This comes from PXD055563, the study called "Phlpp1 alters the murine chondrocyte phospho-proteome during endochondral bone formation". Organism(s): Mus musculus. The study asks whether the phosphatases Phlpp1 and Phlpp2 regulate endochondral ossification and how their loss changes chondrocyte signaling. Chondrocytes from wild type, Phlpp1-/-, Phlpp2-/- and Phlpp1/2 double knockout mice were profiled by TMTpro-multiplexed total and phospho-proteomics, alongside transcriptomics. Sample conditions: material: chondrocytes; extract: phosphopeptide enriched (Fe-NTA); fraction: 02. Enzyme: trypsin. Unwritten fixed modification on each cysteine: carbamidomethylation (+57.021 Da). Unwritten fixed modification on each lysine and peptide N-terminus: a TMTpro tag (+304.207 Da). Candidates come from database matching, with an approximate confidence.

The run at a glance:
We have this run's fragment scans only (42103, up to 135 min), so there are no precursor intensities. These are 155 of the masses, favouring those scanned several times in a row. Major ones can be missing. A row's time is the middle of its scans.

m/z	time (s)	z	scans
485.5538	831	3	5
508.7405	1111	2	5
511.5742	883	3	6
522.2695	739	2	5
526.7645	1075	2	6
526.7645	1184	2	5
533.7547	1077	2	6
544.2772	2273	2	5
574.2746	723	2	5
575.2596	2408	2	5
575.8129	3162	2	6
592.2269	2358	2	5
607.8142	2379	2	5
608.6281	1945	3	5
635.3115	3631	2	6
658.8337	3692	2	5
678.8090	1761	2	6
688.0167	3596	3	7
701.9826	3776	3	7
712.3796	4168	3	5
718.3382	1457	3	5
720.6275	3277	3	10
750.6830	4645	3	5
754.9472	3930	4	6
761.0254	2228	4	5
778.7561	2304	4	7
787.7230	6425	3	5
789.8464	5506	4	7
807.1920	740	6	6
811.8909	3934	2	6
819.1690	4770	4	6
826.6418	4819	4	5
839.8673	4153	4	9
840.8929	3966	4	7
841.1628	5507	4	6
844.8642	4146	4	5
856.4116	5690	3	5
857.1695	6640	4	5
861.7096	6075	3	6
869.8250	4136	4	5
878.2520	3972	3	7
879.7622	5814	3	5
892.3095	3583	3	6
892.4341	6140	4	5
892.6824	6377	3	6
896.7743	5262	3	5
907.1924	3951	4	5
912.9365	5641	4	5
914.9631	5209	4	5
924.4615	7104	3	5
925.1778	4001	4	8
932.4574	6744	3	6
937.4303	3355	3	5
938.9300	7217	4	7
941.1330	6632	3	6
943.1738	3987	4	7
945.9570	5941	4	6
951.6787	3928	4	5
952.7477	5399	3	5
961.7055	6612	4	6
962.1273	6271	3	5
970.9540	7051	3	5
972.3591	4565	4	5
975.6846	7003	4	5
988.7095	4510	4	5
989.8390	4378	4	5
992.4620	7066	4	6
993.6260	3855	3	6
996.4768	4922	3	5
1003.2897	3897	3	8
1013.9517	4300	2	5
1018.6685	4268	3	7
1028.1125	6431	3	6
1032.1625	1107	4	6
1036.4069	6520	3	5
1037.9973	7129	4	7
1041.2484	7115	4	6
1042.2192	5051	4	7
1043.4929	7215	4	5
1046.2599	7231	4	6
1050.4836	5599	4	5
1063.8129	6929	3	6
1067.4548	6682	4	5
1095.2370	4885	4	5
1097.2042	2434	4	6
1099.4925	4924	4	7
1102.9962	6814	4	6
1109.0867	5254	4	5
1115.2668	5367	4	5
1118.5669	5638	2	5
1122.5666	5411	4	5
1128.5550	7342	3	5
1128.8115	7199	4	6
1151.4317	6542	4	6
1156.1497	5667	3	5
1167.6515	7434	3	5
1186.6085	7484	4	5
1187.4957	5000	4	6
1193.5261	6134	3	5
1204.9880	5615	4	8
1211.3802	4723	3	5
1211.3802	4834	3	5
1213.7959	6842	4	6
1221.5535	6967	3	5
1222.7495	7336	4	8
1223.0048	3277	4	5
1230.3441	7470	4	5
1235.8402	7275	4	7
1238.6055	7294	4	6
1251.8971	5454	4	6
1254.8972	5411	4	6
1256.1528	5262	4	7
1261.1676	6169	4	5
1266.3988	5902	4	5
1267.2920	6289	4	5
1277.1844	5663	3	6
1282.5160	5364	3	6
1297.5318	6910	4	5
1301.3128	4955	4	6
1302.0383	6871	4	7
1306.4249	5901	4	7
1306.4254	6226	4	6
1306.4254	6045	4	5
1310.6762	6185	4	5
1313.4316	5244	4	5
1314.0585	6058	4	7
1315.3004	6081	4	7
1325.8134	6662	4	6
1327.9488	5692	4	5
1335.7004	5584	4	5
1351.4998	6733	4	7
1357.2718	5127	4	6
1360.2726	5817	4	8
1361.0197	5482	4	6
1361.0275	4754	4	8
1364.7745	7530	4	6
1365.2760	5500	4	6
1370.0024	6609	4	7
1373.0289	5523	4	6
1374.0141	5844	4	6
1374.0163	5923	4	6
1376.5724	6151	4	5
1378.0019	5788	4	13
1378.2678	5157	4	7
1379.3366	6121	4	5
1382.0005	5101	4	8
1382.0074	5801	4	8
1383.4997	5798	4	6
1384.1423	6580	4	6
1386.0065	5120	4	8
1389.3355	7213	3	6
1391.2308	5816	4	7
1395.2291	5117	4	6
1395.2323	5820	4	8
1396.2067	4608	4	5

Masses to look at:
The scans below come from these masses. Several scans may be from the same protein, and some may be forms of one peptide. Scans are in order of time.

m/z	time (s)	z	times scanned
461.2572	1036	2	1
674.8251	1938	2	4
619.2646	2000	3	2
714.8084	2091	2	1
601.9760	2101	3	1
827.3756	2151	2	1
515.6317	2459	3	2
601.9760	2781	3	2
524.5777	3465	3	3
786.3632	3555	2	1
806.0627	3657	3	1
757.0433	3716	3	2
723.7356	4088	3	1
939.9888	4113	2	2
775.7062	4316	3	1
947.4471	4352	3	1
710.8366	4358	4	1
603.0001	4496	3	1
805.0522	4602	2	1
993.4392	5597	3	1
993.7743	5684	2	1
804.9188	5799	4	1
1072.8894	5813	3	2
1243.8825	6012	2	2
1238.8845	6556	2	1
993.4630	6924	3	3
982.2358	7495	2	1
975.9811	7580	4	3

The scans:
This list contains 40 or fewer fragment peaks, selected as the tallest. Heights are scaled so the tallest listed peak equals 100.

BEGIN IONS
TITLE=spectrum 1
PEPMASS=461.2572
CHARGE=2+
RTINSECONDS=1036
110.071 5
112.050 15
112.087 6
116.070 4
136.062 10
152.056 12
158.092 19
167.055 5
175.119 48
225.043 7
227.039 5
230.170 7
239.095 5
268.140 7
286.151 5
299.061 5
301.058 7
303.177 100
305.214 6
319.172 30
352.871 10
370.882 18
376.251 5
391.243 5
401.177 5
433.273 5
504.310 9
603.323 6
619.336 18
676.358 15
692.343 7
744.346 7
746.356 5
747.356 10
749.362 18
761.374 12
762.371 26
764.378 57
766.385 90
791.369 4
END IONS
Marked peaks:
- 112.087: imm R-NH3
- 158.092: y1-NH3+
- 175.119: y1+
- 286.151: y3-NH3+
- 303.177: y3+
- 305.214: whole tag
- 376.251: b1+
- 401.177: y4-NH3+
- 433.273: b2+
- 504.310: b3+
- 619.336: b4+
- 676.358: b5+
Peptide: AGADGAR
Estimated confidence: 0.99
Also possible: none found
Source protein: Collagen alpha-2(XI) chain (Col11a2, Q64739)

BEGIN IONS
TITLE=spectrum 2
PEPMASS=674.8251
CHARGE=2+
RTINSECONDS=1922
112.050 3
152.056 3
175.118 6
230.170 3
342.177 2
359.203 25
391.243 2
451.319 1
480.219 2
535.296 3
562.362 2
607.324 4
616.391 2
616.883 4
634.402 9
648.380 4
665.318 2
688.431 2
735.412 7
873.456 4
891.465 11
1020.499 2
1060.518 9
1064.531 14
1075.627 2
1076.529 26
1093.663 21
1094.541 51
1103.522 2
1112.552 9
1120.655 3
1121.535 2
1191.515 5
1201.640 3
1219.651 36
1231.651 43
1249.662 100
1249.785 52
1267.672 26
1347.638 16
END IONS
Marked peaks:
- 175.118: y1+
- 342.177: y3-NH3+
- 359.203: y3+
Peptide: SGSISSS(+79.97)PSR
Estimated confidence: 0.15
Also possible: S(+79.97)GSISSSPSR (0.15); SGSIS(+79.97)SSPSR (0.10); SGS(+79.97)ISSSPSR (0.10)
Source protein: Delta(14)-sterol reductase LBR (Lbr, Q3U9G9), if the peptide is right

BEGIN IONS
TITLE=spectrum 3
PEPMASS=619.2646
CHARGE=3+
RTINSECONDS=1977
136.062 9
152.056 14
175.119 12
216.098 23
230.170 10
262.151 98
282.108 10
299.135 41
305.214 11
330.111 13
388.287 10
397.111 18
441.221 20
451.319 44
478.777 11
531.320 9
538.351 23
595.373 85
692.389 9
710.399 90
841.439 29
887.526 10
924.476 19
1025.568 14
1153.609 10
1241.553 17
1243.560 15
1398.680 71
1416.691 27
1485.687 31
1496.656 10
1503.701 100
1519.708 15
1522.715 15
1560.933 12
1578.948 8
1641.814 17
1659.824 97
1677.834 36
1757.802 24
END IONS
Marked peaks:
- 175.119: y1+
- 262.151: y2+
- 305.214: whole tag
- 478.777: b6-H3PO4++
- 531.320: b2-NH3+
- 887.526: b5+
- 1496.656: b10-H3PO4+
Peptide: SRPIES(+79.97)S(+79.97)EEDSR
Estimated confidence: 0.90
Also possible: none found
Source protein: Bromodomain and WD repeat-containing protein 1 (Brwd1, Q921C3)

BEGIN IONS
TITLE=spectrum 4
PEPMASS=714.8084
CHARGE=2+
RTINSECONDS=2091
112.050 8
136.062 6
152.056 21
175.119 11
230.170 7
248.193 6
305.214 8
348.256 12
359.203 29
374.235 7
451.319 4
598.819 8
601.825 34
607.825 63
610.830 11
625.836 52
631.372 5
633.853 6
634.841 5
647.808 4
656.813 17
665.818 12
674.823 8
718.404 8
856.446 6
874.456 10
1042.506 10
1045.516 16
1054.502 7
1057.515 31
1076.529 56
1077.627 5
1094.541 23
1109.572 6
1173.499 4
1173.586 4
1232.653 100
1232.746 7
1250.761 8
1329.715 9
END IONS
Marked peaks:
- 175.119: y1+
- 305.214: whole tag
- 359.203: y3+
- 631.372: b4-H3PO4+
- 665.818: p-H3PO4++
- 718.404: b5-H3PO4+
Peptide: S(+79.97)GSISSS(+79.97)PSR
Estimated confidence: 0.55
Also possible: S(+79.97)GSISS(+79.97)SPSR (0.10); SGS(+79.97)ISSS(+79.97)PSR (0.05); SGSIS(+79.97)SS(+79.97)PSR (0.05)
Source protein: Delta(14)-sterol reductase LBR (Lbr, Q3U9G9), if the peptide is right

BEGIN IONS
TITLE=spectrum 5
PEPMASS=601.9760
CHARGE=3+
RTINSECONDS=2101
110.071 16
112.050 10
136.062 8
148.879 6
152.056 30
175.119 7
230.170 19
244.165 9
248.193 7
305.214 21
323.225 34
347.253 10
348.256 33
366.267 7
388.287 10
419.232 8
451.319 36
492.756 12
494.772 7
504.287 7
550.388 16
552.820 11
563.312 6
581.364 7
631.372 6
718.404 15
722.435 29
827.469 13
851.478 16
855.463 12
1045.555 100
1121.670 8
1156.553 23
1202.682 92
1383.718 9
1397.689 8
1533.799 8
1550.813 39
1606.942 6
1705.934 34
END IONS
Marked peaks:
- 110.071: imm H
- 305.214: whole tag
- 451.319: y1+
- 492.756: b7-H3PO4++
- 494.772: y6++
- 550.388: y2+
- 631.372: b4-H3PO4+
- 718.404: b5-H3PO4+
- 722.435: y4+
- 851.478: y5+
- 855.463: b6-H3PO4+
- 1156.553: b9-H3PO4+
Peptide: SVS(+79.97)ASHEGDVK
Estimated confidence: 0.45
Also possible: S(+79.97)VSASHEGDVK (0.35); SVSAS(+79.97)HEGDVK (0.20)
Source protein: Delta(14)-sterol reductase LBR (Lbr, Q3U9G9)

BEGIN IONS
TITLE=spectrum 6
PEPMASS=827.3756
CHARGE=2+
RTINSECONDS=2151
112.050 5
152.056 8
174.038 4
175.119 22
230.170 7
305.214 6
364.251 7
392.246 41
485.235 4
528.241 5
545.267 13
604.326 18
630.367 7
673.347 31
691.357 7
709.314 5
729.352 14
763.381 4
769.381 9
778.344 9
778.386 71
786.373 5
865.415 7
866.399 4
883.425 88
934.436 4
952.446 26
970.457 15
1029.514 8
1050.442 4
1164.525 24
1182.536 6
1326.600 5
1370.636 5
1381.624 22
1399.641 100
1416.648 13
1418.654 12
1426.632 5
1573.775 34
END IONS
Marked peaks:
- 175.119: y1+
- 305.214: whole tag
- 364.251: a1+
- 392.246: b1+
- 528.241: y5-NH3+
- 545.267: y5+
- 604.326: b3+
- 673.347: b4-H3PO4+
- 729.352: y7+
- 778.386: p-H3PO4++
- 786.373: y8+
- 865.415: y9-H2O+
- 866.399: y9-NH3+
- 883.425: y9+
- 952.446: y10-H3PO4+
- 1164.525: y12-H3PO4+
Peptide: SPDS(+79.97)PGPSPSADR
Estimated confidence: 0.99
Also possible: none found
Source protein: BLOC-3 complex member HPS4 (Hps4, Q99KG7)

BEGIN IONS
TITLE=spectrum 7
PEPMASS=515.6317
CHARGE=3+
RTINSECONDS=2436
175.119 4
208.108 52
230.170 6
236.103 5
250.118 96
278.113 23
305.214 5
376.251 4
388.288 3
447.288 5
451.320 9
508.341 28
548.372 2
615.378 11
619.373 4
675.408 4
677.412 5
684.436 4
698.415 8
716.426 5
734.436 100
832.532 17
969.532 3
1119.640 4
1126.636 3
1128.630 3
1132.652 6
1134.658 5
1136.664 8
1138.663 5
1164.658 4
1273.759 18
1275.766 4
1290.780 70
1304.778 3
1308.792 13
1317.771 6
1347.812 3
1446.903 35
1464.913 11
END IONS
Marked peaks:
- 175.119: y1+
- 305.214: whole tag
- 376.251: b1+
- 447.288: b2+
- 615.378: b4-H3PO4+
- 832.532: y4+
Peptide: AAVS(+79.97)PQKR
Estimated confidence: 0.90
Also possible: none found
Source protein: Breast cancer metastasis-suppressor 1 homolog (Brms1, Q99N20)

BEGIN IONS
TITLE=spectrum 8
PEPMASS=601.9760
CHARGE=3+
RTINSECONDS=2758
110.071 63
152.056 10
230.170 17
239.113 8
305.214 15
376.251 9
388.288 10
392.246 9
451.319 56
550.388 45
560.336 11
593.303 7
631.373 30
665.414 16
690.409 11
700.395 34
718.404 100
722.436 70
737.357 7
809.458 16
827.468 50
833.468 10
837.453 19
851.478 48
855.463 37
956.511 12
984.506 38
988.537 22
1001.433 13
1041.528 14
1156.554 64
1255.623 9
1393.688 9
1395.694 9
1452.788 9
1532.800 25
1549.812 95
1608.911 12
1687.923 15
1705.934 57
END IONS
Marked peaks:
- 110.071: imm H
- 305.214: whole tag
- 392.246: b1+
- 451.319: y1+
- 550.388: y2+
- 560.336: b3-H3PO4+
- 631.373: b4-H3PO4+
- 665.414: y3+
- 718.404: b5-H3PO4+
- 722.436: y4+
- 833.468: y5-H2O+
- 851.478: y5+
- 855.463: b6-H3PO4+
- 984.506: b7-H3PO4+
- 988.537: y6+
- 1041.528: b8-H3PO4+
- 1156.554: b9-H3PO4+
- 1255.623: b10-H3PO4+
Peptide: SVS(+79.97)ASHEGDVK
Estimated confidence: 0.85
Also possible: SVSAS(+79.97)HEGDVK (0.10)
Source protein: Delta(14)-sterol reductase LBR (Lbr, Q3U9G9)

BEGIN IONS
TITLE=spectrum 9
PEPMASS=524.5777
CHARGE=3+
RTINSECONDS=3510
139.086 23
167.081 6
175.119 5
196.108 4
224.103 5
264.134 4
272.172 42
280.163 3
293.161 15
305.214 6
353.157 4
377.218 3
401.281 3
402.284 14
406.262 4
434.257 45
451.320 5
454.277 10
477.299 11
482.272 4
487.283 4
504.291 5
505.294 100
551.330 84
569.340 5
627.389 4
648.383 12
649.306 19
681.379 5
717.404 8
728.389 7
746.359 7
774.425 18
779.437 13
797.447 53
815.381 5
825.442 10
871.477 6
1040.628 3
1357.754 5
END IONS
Marked peaks:
- 175.119: y1+
- 272.172: y2+
- 305.214: whole tag
- 406.262: a1+
- 434.257: b1+
- 454.277: y4-H3PO4+
- 477.299: a2+
- 487.283: b2-H2O+
- 505.294: b2+
- 551.330: y5-H3PO4+
- 648.383: y6-H3PO4+
- 649.306: y5+
- 728.389: b5-H3PO4+
- 746.359: y6+
- 815.381: y7-H3PO4+
- 825.442: b6-H3PO4+
Peptide: EAPGS(+79.97)PPLS(+79.97)PR
Estimated confidence: 0.99
Also possible: none found
Source protein: B-cell CLL/lymphoma 9-like protein (Bcl9l, Q67FY2)

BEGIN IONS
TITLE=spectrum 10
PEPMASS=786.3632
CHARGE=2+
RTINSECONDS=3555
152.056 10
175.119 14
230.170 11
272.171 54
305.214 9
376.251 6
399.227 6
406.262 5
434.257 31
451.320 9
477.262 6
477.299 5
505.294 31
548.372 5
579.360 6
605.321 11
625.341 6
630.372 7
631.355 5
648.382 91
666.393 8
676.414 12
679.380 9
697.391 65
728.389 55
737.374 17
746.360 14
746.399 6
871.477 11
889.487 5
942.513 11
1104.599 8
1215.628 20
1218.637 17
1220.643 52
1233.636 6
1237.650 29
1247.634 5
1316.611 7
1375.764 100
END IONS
Same neutral mass as scan 9, in a different charge state. The peaks in common include scan 9's b1+, b2+, y1+, y2+ and y6+.
Marked peaks:
- 175.119: y1+
- 272.171: y2+
- 305.214: whole tag
- 406.262: a1+
- 434.257: b1+
- 477.299: a2+
- 505.294: b2+
- 648.382: y6-H3PO4+
- 728.389: b5-H3PO4+
- 737.374: p-H3PO4++
- 746.360: y6+
Peptide: EAPGS(+79.97)PPLS(+79.97)PR
Estimated confidence: 0.99
Also possible: none found
Source protein: B-cell CLL/lymphoma 9-like protein (Bcl9l, Q67FY2)

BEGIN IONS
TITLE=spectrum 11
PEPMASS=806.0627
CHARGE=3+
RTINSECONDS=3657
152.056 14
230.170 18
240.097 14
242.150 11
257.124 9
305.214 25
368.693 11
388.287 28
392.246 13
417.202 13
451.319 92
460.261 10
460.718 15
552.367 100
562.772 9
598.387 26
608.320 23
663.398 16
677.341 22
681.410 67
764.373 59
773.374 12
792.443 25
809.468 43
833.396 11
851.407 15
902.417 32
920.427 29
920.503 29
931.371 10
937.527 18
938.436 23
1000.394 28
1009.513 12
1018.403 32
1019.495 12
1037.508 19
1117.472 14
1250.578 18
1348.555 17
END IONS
Marked peaks:
- 242.150: internal LQ
- 257.124: internal QQ
- 305.214: whole tag
- 392.246: b1+
- 451.319: y1+
- 460.261: y5-H2O++
- 552.367: y2+
- 608.320: b3+
- 663.398: y3-H2O+
- 677.341: b4-H3PO4+
- 681.410: y3+
- 764.373: b5-H3PO4+
- 792.443: y4-NH3+
- 809.468: y4+
- 851.407: b6-H3PO4+
- 920.503: y5-NH3+
- 931.371: b6-H2O+
- 937.527: y5+
- 938.436: b7-H3PO4+
- 1018.403: b7-H2O+
- 1037.508: b8-H3PO4+
- 1117.472: b8-H2O+
- 1348.555: b11-H2O+
Peptide: STDS(+79.97)SSSVSGSLQQETK
Estimated confidence: 0.80
Also possible: STDSS(+79.97)SSVSGSLQQETK (0.15)
Source protein: Caspase activity and apoptosis inhibitor 1 (Caap1, Q8VDY9)

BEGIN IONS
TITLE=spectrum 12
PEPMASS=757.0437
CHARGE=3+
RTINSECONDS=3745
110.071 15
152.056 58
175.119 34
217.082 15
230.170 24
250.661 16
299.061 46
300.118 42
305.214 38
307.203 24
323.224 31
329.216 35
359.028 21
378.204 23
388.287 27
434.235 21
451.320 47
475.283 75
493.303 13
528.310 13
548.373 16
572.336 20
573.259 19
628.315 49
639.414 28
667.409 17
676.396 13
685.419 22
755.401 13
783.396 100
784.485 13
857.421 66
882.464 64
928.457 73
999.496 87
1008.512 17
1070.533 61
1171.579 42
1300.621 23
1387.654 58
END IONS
Marked peaks:
- 110.071: imm H
- 175.119: y1+
- 217.082: internal SE
- 305.214: whole tag
- 434.235: y4+
- 475.283: b2-H3PO4+
- 572.336: b3-H3PO4+
- 573.259: b2+
- 628.315: y6+
- 685.419: b4-H3PO4+
- 755.401: a4+
- 783.396: b4+
- 784.485: b5-H3PO4+
- 857.421: y8+
- 882.464: b5+
- 928.457: y9+
- 999.496: y10+
- 1070.533: y11+
- 1171.579: y12+
- 1300.621: y13+
- 1387.654: y14+
Peptide: TS(+79.97)PLVSETAAATQGHTASR
Estimated confidence: 0.90
Also possible: T(+79.97)SPLVSETAAATQGHTASR (0.05)
Source protein: Transmembrane protein 131 (Tmem131, O70472)

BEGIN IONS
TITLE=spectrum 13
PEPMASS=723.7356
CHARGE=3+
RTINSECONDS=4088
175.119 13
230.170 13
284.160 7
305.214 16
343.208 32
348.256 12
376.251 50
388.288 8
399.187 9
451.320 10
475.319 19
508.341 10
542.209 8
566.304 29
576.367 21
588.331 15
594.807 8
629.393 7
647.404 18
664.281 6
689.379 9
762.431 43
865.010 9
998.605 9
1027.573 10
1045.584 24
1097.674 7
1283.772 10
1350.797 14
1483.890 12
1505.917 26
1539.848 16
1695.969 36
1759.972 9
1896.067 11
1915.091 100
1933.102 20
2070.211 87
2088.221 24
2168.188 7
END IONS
Marked peaks:
- 175.119: y1+
- 305.214: whole tag
- 343.208: y3+
- 348.256: a1+
- 376.251: b1+
- 566.304: y6-H3PO4+
- 588.331: b3+
- 664.281: y6+
- 689.379: b4+
- 865.010: b12-H3PO4++
- 998.605: y7-H3PO4+
- 1097.674: y8-H3PO4+
- 1283.772: y10-H3PO4+
- 1483.890: y12-H3PO4+
- 1505.917: b9+
- 1695.969: y14-H3PO4+
Peptide: APDTVSVVKPGS(+79.97)PAR
Estimated confidence: 0.99
Also possible: none found
Source protein: RNA exonuclease 1 homolog (Rexo1, Q7TT28)

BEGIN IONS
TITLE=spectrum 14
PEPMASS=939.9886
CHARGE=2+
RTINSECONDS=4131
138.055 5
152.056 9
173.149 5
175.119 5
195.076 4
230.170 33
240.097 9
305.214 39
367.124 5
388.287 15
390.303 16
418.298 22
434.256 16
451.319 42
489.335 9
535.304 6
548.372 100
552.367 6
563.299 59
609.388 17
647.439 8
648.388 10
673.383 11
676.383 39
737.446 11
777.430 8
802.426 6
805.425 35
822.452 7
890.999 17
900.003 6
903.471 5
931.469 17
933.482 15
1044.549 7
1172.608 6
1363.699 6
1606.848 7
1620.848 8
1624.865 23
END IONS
Marked peaks:
- 305.214: whole tag
- 390.303: a1+
- 418.298: b1+
- 451.319: y1+
- 489.335: b2+
- 552.367: y2+
- 609.388: y3+
- 673.383: b4-H3PO4+
- 737.446: y4+
- 802.426: b5-H3PO4+
- 890.999: p-H3PO4++
- 931.469: p-NH3++
- 1044.549: b7-H3PO4+
- 1172.608: b8-H3PO4+
- 1363.699: y10-H3PO4+
Peptide: IAS(+79.97)DEEIQGTK
Estimated confidence: 0.99
Also possible: none found
Source protein: Palladin (Palld, Q9ET54)

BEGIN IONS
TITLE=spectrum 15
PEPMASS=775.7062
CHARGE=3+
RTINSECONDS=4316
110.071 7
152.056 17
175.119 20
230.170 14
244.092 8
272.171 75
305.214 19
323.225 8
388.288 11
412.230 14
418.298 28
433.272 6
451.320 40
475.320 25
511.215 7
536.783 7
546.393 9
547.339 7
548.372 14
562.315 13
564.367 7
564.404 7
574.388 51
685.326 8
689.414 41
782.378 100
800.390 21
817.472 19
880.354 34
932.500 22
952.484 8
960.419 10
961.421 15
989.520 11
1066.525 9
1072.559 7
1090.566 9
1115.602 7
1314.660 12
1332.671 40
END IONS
Marked peaks:
- 175.119: y1+
- 244.092: internal DQ
- 272.171: y2+
- 305.214: whole tag
- 412.230: y4-H3PO4+
- 418.298: b1+
- 475.320: b2+
- 546.393: a3+
- 574.388: b3+
- 685.326: y7-H3PO4+
- 689.414: b4+
- 782.378: y8-H3PO4+
- 817.472: b5+
- 880.354: y8+
- 932.500: b6+
- 952.484: y10-H3PO4+
- 989.520: b7+
- 1066.525: y11-H3PO4+
- 1072.559: b8-H2O+
- 1090.566: b8+
- 1314.660: b11-H2O+
- 1332.671: b11+
Peptide: LGVDQDGTANGLPSGEGT(+79.97)PR
Estimated confidence: 0.98
Also possible: none found
Source protein: Bromodomain and WD repeat-containing protein 1 (Brwd1, Q921C3)

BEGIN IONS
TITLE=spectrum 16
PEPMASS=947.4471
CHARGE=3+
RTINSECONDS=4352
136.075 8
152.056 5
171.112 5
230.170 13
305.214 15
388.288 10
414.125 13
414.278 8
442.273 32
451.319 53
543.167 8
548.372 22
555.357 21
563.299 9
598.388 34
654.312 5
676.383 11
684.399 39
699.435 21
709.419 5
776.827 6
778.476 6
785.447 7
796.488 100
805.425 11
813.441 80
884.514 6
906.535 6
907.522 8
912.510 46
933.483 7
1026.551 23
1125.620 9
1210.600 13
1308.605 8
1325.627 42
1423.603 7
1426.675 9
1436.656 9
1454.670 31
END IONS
Marked peaks:
- 136.075: imm Y
- 305.214: whole tag
- 414.278: a1+
- 442.273: b1+
- 451.319: y1+
- 555.357: b2+
- 598.388: y2+
- 684.399: b3+
- 699.435: y3+
- 776.827: b10++
- 778.476: y4-H2O+
- 785.447: a4+
- 796.488: y4+
- 813.441: b4+
- 884.514: a5+
- 906.535: y5-H2O+
- 907.522: y5-NH3+
- 912.510: b5+
- 1026.551: b6+
- 1125.620: y8+
- 1210.600: b8-H3PO4+
- 1325.627: b9-H3PO4+
- 1423.603: b9+
- 1454.670: b10-H3PO4+
Peptide: HLEEVNS(+79.97)DDEYGGSQPTFK
Estimated confidence: 0.99
Also possible: none found
Source protein: DBF4-type zinc finger-containing protein 2 homolog (Zdbf2, Q5SS00)

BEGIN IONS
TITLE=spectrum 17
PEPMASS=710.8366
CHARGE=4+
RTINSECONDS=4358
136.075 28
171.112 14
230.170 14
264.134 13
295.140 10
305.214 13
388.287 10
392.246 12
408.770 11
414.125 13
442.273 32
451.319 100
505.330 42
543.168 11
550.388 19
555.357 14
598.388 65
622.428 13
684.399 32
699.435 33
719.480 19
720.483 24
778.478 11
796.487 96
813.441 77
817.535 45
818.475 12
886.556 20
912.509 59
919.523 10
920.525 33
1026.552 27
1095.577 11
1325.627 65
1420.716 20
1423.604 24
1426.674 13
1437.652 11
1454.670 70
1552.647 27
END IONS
Same neutral mass as scan 16, at another charge and at about the same time. The peaks in common include that scan's b4+, b5+, b6+, b9+, y1+, y2+, y3+ and y4+.
Marked peaks:
- 136.075: imm Y
- 305.214: whole tag
- 442.273: b1+
- 451.319: y1+
- 555.357: b2+
- 598.388: y2+
- 684.399: b3+
- 699.435: y3+
- 778.478: y4-H2O+
- 796.487: y4+
- 813.441: b4+
- 912.509: b5+
- 1026.552: b6+
- 1095.577: b7-H3PO4+
- 1325.627: b9-H3PO4+
- 1423.604: b9+
- 1454.670: b10-H3PO4+
- 1552.647: b10+
Peptide: HLEEVNS(+79.97)DDEYGGSQPTFK
Estimated confidence: 0.95
Also possible: none found
Source protein: DBF4-type zinc finger-containing protein 2 homolog (Zdbf2, Q5SS00)

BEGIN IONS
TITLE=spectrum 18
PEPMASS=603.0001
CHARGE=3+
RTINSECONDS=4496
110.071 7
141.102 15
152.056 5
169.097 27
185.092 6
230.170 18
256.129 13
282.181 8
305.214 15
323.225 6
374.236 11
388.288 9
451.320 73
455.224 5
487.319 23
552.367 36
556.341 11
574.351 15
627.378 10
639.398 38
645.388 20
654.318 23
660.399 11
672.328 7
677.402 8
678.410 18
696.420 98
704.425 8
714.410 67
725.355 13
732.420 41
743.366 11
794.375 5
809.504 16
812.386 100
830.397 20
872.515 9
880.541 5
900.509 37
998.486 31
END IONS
Marked peaks:
- 141.102: internal PA-CO
- 169.097: internal PA
- 185.092: internal SP
- 256.129: internal ASP
- 282.181: internal PAL
- 305.214: whole tag
- 451.320: y1+
- 487.319: b2-H3PO4+
- 552.367: y2+
- 574.351: b3-H3PO4+
- 639.398: y3+
- 645.388: b4-H3PO4+
- 654.318: b3-H2O+
- 672.328: b3+
- 678.410: y4-H2O+
- 696.420: y4+
- 725.355: b4-H2O+
- 732.420: b5-H3PO4+
- 743.366: b4+
- 809.504: y5+
- 812.386: b5-H2O+
- 830.397: b5+
- 880.541: y6+
- 900.509: b7-H3PO4+
- 998.486: b7+
Peptide: S(+79.97)LSASPALGSTK
Estimated confidence: 0.99
Also possible: none found
Source protein: NAD kinase (Nadk, P58058)

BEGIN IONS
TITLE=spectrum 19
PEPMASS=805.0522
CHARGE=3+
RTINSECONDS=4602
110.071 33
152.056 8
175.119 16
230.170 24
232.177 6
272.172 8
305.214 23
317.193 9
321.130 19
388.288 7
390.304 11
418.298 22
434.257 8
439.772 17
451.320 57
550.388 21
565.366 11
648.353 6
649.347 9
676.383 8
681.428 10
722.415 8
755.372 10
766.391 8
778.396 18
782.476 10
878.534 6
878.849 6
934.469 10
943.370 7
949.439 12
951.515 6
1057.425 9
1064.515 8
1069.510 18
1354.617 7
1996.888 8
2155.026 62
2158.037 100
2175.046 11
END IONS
Marked peaks:
- 175.119: y1+
- 305.214: whole tag
- 317.193: y3+
- 390.304: a1+
- 418.298: b1+
- 439.772: y5++
- 565.366: b2+
- 755.372: y10++
- 878.534: y5+
- 949.439: y14-H3PO4++
- 1064.515: b7-H3PO4+
Peptide: LFGS(+79.97)DEEEEDKEAAR
Estimated confidence: 0.99
Also possible: none found
Source protein: Elongation factor 1-delta (Eef1d, P57776)

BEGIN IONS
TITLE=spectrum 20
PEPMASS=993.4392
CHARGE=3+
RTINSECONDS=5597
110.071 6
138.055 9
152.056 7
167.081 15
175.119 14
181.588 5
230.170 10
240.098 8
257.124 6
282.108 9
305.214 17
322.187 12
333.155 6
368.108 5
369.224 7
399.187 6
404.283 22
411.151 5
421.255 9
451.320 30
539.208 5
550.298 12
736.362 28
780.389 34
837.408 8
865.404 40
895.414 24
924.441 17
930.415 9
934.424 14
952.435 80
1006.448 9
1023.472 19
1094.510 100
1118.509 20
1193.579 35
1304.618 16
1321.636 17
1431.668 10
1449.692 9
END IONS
Marked peaks:
- 175.119: y1+
- 257.124: internal QQ
- 305.214: whole tag
- 322.187: y2+
- 404.283: b1+
- 421.255: y3+
- 550.298: y4+
- 736.362: b4+
- 780.389: y6+
- 837.408: a5+
- 865.404: b5+
- 895.414: y7+
- 924.441: a6+
- 934.424: b6-H2O+
- 952.435: b6+
- 1006.448: y8-NH3+
- 1023.472: y8+
- 1094.510: y9+
- 1118.509: b8-H3PO4+
- 1193.579: y10+
- 1304.618: y11-NH3+
- 1321.636: y11+
- 1449.692: y12+
Peptide: VGCDESPS(+79.97)PSEQQVAQDTEEVFR
Estimated confidence: 0.85
Also possible: VGCDESPSPS(+79.97)EQQVAQDTEEVFR (0.10)
Source protein: Bcl-2 homologous antagonist/killer (Bak1, O08734)

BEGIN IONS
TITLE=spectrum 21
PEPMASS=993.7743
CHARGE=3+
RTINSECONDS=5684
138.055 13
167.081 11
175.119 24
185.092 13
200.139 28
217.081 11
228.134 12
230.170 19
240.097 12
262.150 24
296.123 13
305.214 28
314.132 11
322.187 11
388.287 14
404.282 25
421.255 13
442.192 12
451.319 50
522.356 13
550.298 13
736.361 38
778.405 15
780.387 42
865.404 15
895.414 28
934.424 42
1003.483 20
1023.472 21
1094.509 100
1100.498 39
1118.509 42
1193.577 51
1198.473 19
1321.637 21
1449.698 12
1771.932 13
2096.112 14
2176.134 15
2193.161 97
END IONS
Marked peaks:
- 167.081: internal PS-H2O
- 175.119: y1+
- 185.092: internal PS
- 200.139: internal QV-CO
- 217.081: internal SE
- 228.134: internal QV
- 296.123: internal PSE-H2O
- 305.214: whole tag
- 314.132: internal PSE
- 322.187: y2+
- 404.282: b1+
- 421.255: y3+
- 442.192: internal PSEQ
- 550.298: y4+
- 736.361: b4+
- 780.387: y6+
- 865.404: b5+
- 895.414: y7+
- 934.424: b6-H3PO4+
- 1023.472: y8+
- 1094.509: y9+
- 1118.509: b8-H3PO4+
- 1193.577: y10+
- 1198.473: b8-H2O+
- 1321.637: y11+
- 1449.698: y12+
Peptide: VGCDES(+79.97)PSPSEQQVAQDTEEVFR isolated at M+1
Estimated confidence: 0.95
Also possible: none found
Source protein: Bcl-2 homologous antagonist/killer (Bak1, O08734)

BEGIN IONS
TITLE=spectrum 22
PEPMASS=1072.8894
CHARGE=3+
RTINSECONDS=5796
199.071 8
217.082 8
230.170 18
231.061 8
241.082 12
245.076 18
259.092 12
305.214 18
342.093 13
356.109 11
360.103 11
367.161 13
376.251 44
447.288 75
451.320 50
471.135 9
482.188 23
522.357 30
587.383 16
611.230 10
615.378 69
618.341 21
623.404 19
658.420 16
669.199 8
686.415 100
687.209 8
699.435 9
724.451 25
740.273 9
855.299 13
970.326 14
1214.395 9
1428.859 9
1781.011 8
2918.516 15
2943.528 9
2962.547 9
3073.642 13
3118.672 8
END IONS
Marked peaks:
- 305.214: whole tag
- 451.320: y1+
- 699.435: y3+
- 1781.011: y13+
Peptide: S(+79.97)SSEATTLSTSPTRPTTLSLDFTK
Estimated confidence: 0.25
Also possible: SS(+79.97)SEATTLSTSPTRPTTLSLDFTK (0.15); SSS(+79.97)EATTLSTSPTRPTTLSLDFTK (0.15)
Source protein: Eukaryotic translation initiation factor 2-alpha kinase 3 (Eif2ak3, Q9Z2B5), if the peptide is right

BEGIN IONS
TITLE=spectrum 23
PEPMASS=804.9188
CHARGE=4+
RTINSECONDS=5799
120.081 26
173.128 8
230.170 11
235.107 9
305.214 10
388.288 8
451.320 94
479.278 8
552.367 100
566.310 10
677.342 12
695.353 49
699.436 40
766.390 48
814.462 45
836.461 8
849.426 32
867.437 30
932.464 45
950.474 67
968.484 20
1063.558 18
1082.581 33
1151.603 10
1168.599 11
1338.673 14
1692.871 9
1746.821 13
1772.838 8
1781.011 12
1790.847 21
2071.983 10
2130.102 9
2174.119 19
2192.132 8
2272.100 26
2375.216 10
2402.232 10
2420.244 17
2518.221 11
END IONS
Marked peaks:
- 120.081: imm F
- 305.214: whole tag
- 451.320: y1+
- 479.278: b2+
- 552.367: y2+
- 566.310: b3+
- 677.342: b4-H2O+
- 695.353: b4+
- 699.436: y3+
- 766.390: b5+
- 814.462: y4+
- 849.426: b6-H2O+
- 867.437: b6+
- 950.474: b7-H2O+
- 968.484: b7+
- 1063.558: b8-H2O+
- 1168.599: b9+
- 1338.673: b11-H3PO4+
- 1692.871: b14-H3PO4+
- 1772.838: b14-H2O+
- 1781.011: y13+
- 1790.847: b14+
- 2071.983: b17-H2O+
- 2192.132: b19-H3PO4+
- 2272.100: b19-H2O+
- 2420.244: b21-H3PO4+
- 2518.221: b21+
Peptide: SSSEATTLSTS(+79.97)PTRPTTLSLDFTK
Estimated confidence: 0.85
Also possible: SSSEATTLST(+79.97)SPTRPTTLSLDFTK (0.10)
Source protein: Eukaryotic translation initiation factor 2-alpha kinase 3 (Eif2ak3, Q9Z2B5)

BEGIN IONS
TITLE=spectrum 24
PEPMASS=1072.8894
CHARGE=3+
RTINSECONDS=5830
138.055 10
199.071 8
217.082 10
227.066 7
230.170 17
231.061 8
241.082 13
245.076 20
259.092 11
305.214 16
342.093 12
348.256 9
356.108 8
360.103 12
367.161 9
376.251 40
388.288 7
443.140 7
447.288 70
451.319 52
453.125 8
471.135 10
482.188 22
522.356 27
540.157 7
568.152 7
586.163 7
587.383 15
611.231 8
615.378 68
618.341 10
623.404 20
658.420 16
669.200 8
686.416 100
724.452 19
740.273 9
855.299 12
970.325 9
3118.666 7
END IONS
Marked peaks:
- 305.214: whole tag
- 451.319: y1+
Peptide: S(+79.97)SSEATTLSTSPTRPTTLSLDFTK
Estimated confidence: 0.20
Also possible: SS(+79.97)SEATTLSTSPTRPTTLSLDFTK (0.15); SSS(+79.97)EATTLSTSPTRPTTLSLDFTK (0.10)
Source protein: Eukaryotic translation initiation factor 2-alpha kinase 3 (Eif2ak3, Q9Z2B5), if the peptide is right

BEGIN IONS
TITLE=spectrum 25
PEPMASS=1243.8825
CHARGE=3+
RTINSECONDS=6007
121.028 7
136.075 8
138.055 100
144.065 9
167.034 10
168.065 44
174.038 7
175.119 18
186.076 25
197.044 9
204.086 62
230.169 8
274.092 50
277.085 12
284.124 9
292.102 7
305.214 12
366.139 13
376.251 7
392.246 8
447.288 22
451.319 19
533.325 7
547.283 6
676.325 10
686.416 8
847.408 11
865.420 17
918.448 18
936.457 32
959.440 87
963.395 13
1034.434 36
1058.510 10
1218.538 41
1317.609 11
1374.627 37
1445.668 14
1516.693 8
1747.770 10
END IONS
Marked peaks:
- 175.119: y1+
- 277.085: internal M(+15.99)E
- 284.124: internal DAP
- 305.214: whole tag
- 392.246: b1+
- 547.283: y5+
- 676.325: y6+
- 865.420: b6-H3PO4+
- 936.457: b7-H3PO4+
- 959.440: y9+
- 963.395: b6+
- 1034.434: b7+
- 1058.510: y10+
- 1218.538: y11+
- 1317.609: y12+
- 1374.627: y13+
- 1445.668: y14+
- 1516.693: y15+
- 1747.770: y17+
Peptide: SS(+79.97)STTDAPTSSSVM(+15.99)EIACAAGVCVPGEEATAER isolated at M+1
Estimated confidence: 0.30
Also possible: SSS(+79.97)TTDAPTSSSVM(+15.99)EIACAAGVCVPGEEATAER isolated at M+1 (0.30); SSST(+79.97)TDAPTSSSVM(+15.99)EIACAAGVCVPGEEATAER isolated at M+1 (0.15); SSSTT(+79.97)DAPTSSSVM(+15.99)EIACAAGVCVPGEEATAER isolated at M+1 (0.15)
Source protein: Transmembrane and coiled-coil domains protein 1 (Tmcc1, Q69ZZ6)

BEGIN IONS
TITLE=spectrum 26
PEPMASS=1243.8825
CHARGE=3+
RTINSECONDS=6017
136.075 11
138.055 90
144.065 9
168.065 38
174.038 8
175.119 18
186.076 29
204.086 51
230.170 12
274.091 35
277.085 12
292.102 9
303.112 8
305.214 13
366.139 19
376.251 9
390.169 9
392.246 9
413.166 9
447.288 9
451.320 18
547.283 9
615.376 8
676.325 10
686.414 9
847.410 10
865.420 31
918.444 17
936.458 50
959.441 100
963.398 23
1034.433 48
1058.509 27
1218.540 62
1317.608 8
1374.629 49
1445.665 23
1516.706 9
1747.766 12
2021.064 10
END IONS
Marked peaks:
- 175.119: y1+
- 277.085: internal M(+15.99)E
- 303.112: internal ACA
- 305.214: whole tag
- 390.169: internal M(+15.99)EI
- 392.246: b1+
- 413.166: internal PGEE
- 547.283: y5+
- 676.325: y6+
- 865.420: b6-H3PO4+
- 936.458: b7-H3PO4+
- 959.441: y9+
- 963.398: b6+
- 1034.433: b7+
- 1058.509: y10+
- 1218.540: y11+
- 1317.608: y12+
- 1374.629: y13+
- 1445.665: y14+
- 1516.706: y15+
- 1747.766: y17+
Peptide: SS(+79.97)STTDAPTSSSVM(+15.99)EIACAAGVCVPGEEATAER isolated at M+1
Estimated confidence: 0.30
Also possible: SSS(+79.97)TTDAPTSSSVM(+15.99)EIACAAGVCVPGEEATAER isolated at M+1 (0.30); SSST(+79.97)TDAPTSSSVM(+15.99)EIACAAGVCVPGEEATAER isolated at M+1 (0.15); SSSTT(+79.97)DAPTSSSVM(+15.99)EIACAAGVCVPGEEATAER isolated at M+1 (0.15)
Source protein: Transmembrane and coiled-coil domains protein 1 (Tmcc1, Q69ZZ6)

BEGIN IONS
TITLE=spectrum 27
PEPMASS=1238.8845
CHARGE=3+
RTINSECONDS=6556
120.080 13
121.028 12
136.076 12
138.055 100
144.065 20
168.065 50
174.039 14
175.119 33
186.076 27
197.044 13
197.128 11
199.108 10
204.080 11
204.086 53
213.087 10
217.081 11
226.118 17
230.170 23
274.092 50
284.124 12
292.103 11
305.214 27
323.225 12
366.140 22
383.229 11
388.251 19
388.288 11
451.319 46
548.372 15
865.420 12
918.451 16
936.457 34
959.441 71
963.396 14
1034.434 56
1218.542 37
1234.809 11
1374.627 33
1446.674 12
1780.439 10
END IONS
Marked peaks:
- 175.119: y1+
- 284.124: internal DAP
- 305.214: whole tag
- 865.420: b6-H3PO4+
- 936.457: b7-H3PO4+
- 959.441: y9+
- 963.396: b6+
- 1034.434: b7+
- 1218.542: y11+
- 1374.627: y13+
Peptide: SS(+79.97)STTDAPTSSSVMEIACAAGVCVPGEEATAER isolated at M+2
Estimated confidence: 0.15
Also possible: SSS(+79.97)TTDAPTSSSVMEIACAAGVCVPGEEATAER isolated at M+2 (0.15); S(+79.97)SSTTDAPTSSSVMEIACAAGVCVPGEEATAER isolated at M+2 (0.10); SSST(+79.97)TDAPTSSSVMEIACAAGVCVPGEEATAER isolated at M+2 (0.10)
Source protein: Transmembrane and coiled-coil domains protein 1 (Tmcc1, Q69ZZ6), if the peptide is right

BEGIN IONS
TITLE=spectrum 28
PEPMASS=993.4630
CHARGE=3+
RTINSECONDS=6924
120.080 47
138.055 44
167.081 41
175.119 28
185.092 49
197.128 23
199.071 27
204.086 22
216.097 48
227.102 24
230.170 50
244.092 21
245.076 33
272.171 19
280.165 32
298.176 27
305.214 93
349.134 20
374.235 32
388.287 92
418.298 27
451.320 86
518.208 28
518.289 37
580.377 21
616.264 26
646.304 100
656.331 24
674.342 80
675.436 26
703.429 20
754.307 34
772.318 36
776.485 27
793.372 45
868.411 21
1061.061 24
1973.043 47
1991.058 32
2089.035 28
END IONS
Marked peaks: none
Peptide: no reliable match

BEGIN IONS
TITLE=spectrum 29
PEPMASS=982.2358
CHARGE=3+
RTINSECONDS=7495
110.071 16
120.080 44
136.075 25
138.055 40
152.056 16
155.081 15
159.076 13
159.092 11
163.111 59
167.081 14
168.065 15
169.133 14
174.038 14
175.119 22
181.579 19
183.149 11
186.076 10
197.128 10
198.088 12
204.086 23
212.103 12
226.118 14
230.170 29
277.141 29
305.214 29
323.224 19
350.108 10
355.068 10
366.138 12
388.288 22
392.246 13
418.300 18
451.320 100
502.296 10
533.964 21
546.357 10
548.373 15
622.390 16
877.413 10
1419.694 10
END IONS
Marked peaks: none
Peptide: no confident match

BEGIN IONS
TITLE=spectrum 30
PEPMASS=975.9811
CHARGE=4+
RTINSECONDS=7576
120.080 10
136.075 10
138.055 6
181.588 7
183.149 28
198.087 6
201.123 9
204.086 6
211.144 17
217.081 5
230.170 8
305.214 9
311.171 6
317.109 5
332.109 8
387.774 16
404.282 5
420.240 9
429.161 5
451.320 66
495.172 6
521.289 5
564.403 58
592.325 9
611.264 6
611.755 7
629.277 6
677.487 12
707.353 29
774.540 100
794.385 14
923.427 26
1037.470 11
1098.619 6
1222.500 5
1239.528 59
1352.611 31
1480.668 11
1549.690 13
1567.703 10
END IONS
Marked peaks:
- 136.075: imm Y
- 183.149: internal IP-CO
- 201.123: internal SL
- 211.144: internal IP
- 217.081: internal SE
- 305.214: whole tag
- 317.109: internal NSD
- 332.109: internal DSE
- 387.774: y4++
- 420.240: b1+
- 451.320: y1+
- 495.172: internal YTDD
- 521.289: b2+
- 564.403: y2+
- 592.325: b3+
- 677.487: y3+
- 707.353: b4+
- 774.540: y4+
- 794.385: b5+
- 923.427: b6+
- 1037.470: b7+
- 1222.500: b9-NH3+
- 1239.528: b9+
- 1352.611: b10+
- 1480.668: b11+
- 1549.690: b12-H2O+
- 1567.703: b12+
Peptide: DTADSENSDIQSLLS(+79.97)LTSEEYTDDIPLLK
Estimated confidence: 0.30
Also possible: DTADSENSDIQSLLSLTS(+79.97)EEYTDDIPLLK (0.25); DTADSENSDIQSLLSLTSEEYT(+79.97)DDIPLLK (0.20); DTADSENSDIQSLLSLT(+79.97)SEEYTDDIPLLK (0.15)
Source protein: Sushi domain-containing protein 6 (Susd6, Q8BGE4)

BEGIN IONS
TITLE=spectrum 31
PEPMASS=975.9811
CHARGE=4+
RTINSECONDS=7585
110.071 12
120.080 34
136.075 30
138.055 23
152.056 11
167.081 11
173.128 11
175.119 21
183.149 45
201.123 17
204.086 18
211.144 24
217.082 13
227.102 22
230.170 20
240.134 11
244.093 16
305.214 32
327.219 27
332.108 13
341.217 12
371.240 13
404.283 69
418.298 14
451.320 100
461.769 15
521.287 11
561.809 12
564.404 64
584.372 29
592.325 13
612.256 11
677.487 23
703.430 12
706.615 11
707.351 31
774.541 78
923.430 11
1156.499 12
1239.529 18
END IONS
Marked peaks:
- 136.075: imm Y
- 305.214: whole tag
- 332.108: internal DSE
- 451.320: y1+
- 521.287: b2+
- 564.404: y2+
- 592.325: b3+
- 677.487: y3+
- 707.351: b4+
- 774.541: y4+
- 923.430: b6+
- 1239.529: b9+
Peptide: DTADSENSDIQS(+79.97)LLSLTSEEYTDDIPLLK
Estimated confidence: 0.20
Also possible: DTADSENSDIQSLLS(+79.97)LTSEEYTDDIPLLK (0.20); DTADSENSDIQSLLSLTS(+79.97)EEYTDDIPLLK (0.15); DTADSENSDIQSLLSLTSEEYT(+79.97)DDIPLLK (0.10)
Source protein: Sushi domain-containing protein 6 (Susd6, Q8BGE4), if the peptide is right

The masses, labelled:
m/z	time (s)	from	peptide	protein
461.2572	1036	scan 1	AGADGAR	Col11a2
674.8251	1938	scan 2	SGSISSS(+79.97)PSR (only a guess)	Lbr, if the peptide is right
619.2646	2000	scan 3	SRPIES(+79.97)S(+79.97)EEDSR	Brwd1
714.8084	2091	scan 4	S(+79.97)GSISSS(+79.97)PSR (uncertain)	Lbr, if the peptide is right
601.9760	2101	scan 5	SVS(+79.97)ASHEGDVK (site uncertain)	Lbr
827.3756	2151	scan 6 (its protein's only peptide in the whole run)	SPDS(+79.97)PGPSPSADR	Hps4 (rests on one peptide)
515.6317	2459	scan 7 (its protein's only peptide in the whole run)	AAVS(+79.97)PQKR	Brms1 (rests on one peptide)
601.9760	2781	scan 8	SVS(+79.97)ASHEGDVK (site uncertain)	Lbr
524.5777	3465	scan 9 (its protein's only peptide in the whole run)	EAPGS(+79.97)PPLS(+79.97)PR	Bcl9l (rests on one peptide)
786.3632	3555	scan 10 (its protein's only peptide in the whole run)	EAPGS(+79.97)PPLS(+79.97)PR	Bcl9l (rests on one peptide)
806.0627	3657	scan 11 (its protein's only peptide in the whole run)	STDS(+79.97)SSSVSGSLQQETK (site uncertain)	Caap1 (rests on one peptide)
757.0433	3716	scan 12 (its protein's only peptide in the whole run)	TS(+79.97)PLVSETAAATQGHTASR (site uncertain)	Tmem131 (rests on one peptide)
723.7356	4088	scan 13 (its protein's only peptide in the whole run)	APDTVSVVKPGS(+79.97)PAR	Rexo1 (rests on one peptide)
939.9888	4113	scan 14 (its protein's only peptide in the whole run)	IAS(+79.97)DEEIQGTK	Palld (rests on one peptide)
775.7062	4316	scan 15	LGVDQDGTANGLPSGEGT(+79.97)PR	Brwd1
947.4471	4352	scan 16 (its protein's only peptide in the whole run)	HLEEVNS(+79.97)DDEYGGSQPTFK	Zdbf2 (rests on one peptide)
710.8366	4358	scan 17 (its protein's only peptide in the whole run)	HLEEVNS(+79.97)DDEYGGSQPTFK	Zdbf2 (rests on one peptide)
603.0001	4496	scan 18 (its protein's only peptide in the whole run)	S(+79.97)LSASPALGSTK	Nadk (rests on one peptide)
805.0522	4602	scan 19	LFGS(+79.97)DEEEEDKEAAR	Eef1d
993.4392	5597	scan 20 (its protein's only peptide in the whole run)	VGCDESPS(+79.97)PSEQQVAQDTEEVFR (site uncertain)	Bak1 (rests on one peptide)
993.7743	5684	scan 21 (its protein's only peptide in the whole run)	VGCDES(+79.97)PSPSEQQVAQDTEEVFR isolated at M+1	Bak1 (rests on one peptide)
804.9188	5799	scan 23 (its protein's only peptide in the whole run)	SSSEATTLSTS(+79.97)PTRPTTLSLDFTK (site uncertain)	Eif2ak3 (rests on one peptide)
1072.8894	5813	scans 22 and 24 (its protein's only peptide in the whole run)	S(+79.97)SSEATTLSTSPTRPTTLSLDFTK (only a guess)	Eif2ak3, if the peptide is right (rests on one peptide)
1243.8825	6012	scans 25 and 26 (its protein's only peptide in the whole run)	SS(+79.97)STTDAPTSSSVM(+15.99)EIACAAGVCVPGEEATAER isolated at M+1 (site uncertain)	Tmcc1 (rests on one peptide)
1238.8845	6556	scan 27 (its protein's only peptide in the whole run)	SS(+79.97)STTDAPTSSSVMEIACAAGVCVPGEEATAER isolated at M+2 (only a guess)	Tmcc1, if the peptide is right (rests on one peptide)
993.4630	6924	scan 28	unlabelled	-
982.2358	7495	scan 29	unlabelled	-
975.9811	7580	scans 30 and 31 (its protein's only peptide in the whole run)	DTADSENSDIQSLLS(+79.97)LTSEEYTDDIPLLK (site uncertain)	Susd6 (rests on one peptide)

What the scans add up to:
- Scans 3 and 15: 2 peptides of Bromodomain and WD repeat-containing protein 1 (Brwd1, Q921C3). These scans cover residues 670-689 and 1746-1757 of its 2304 residues.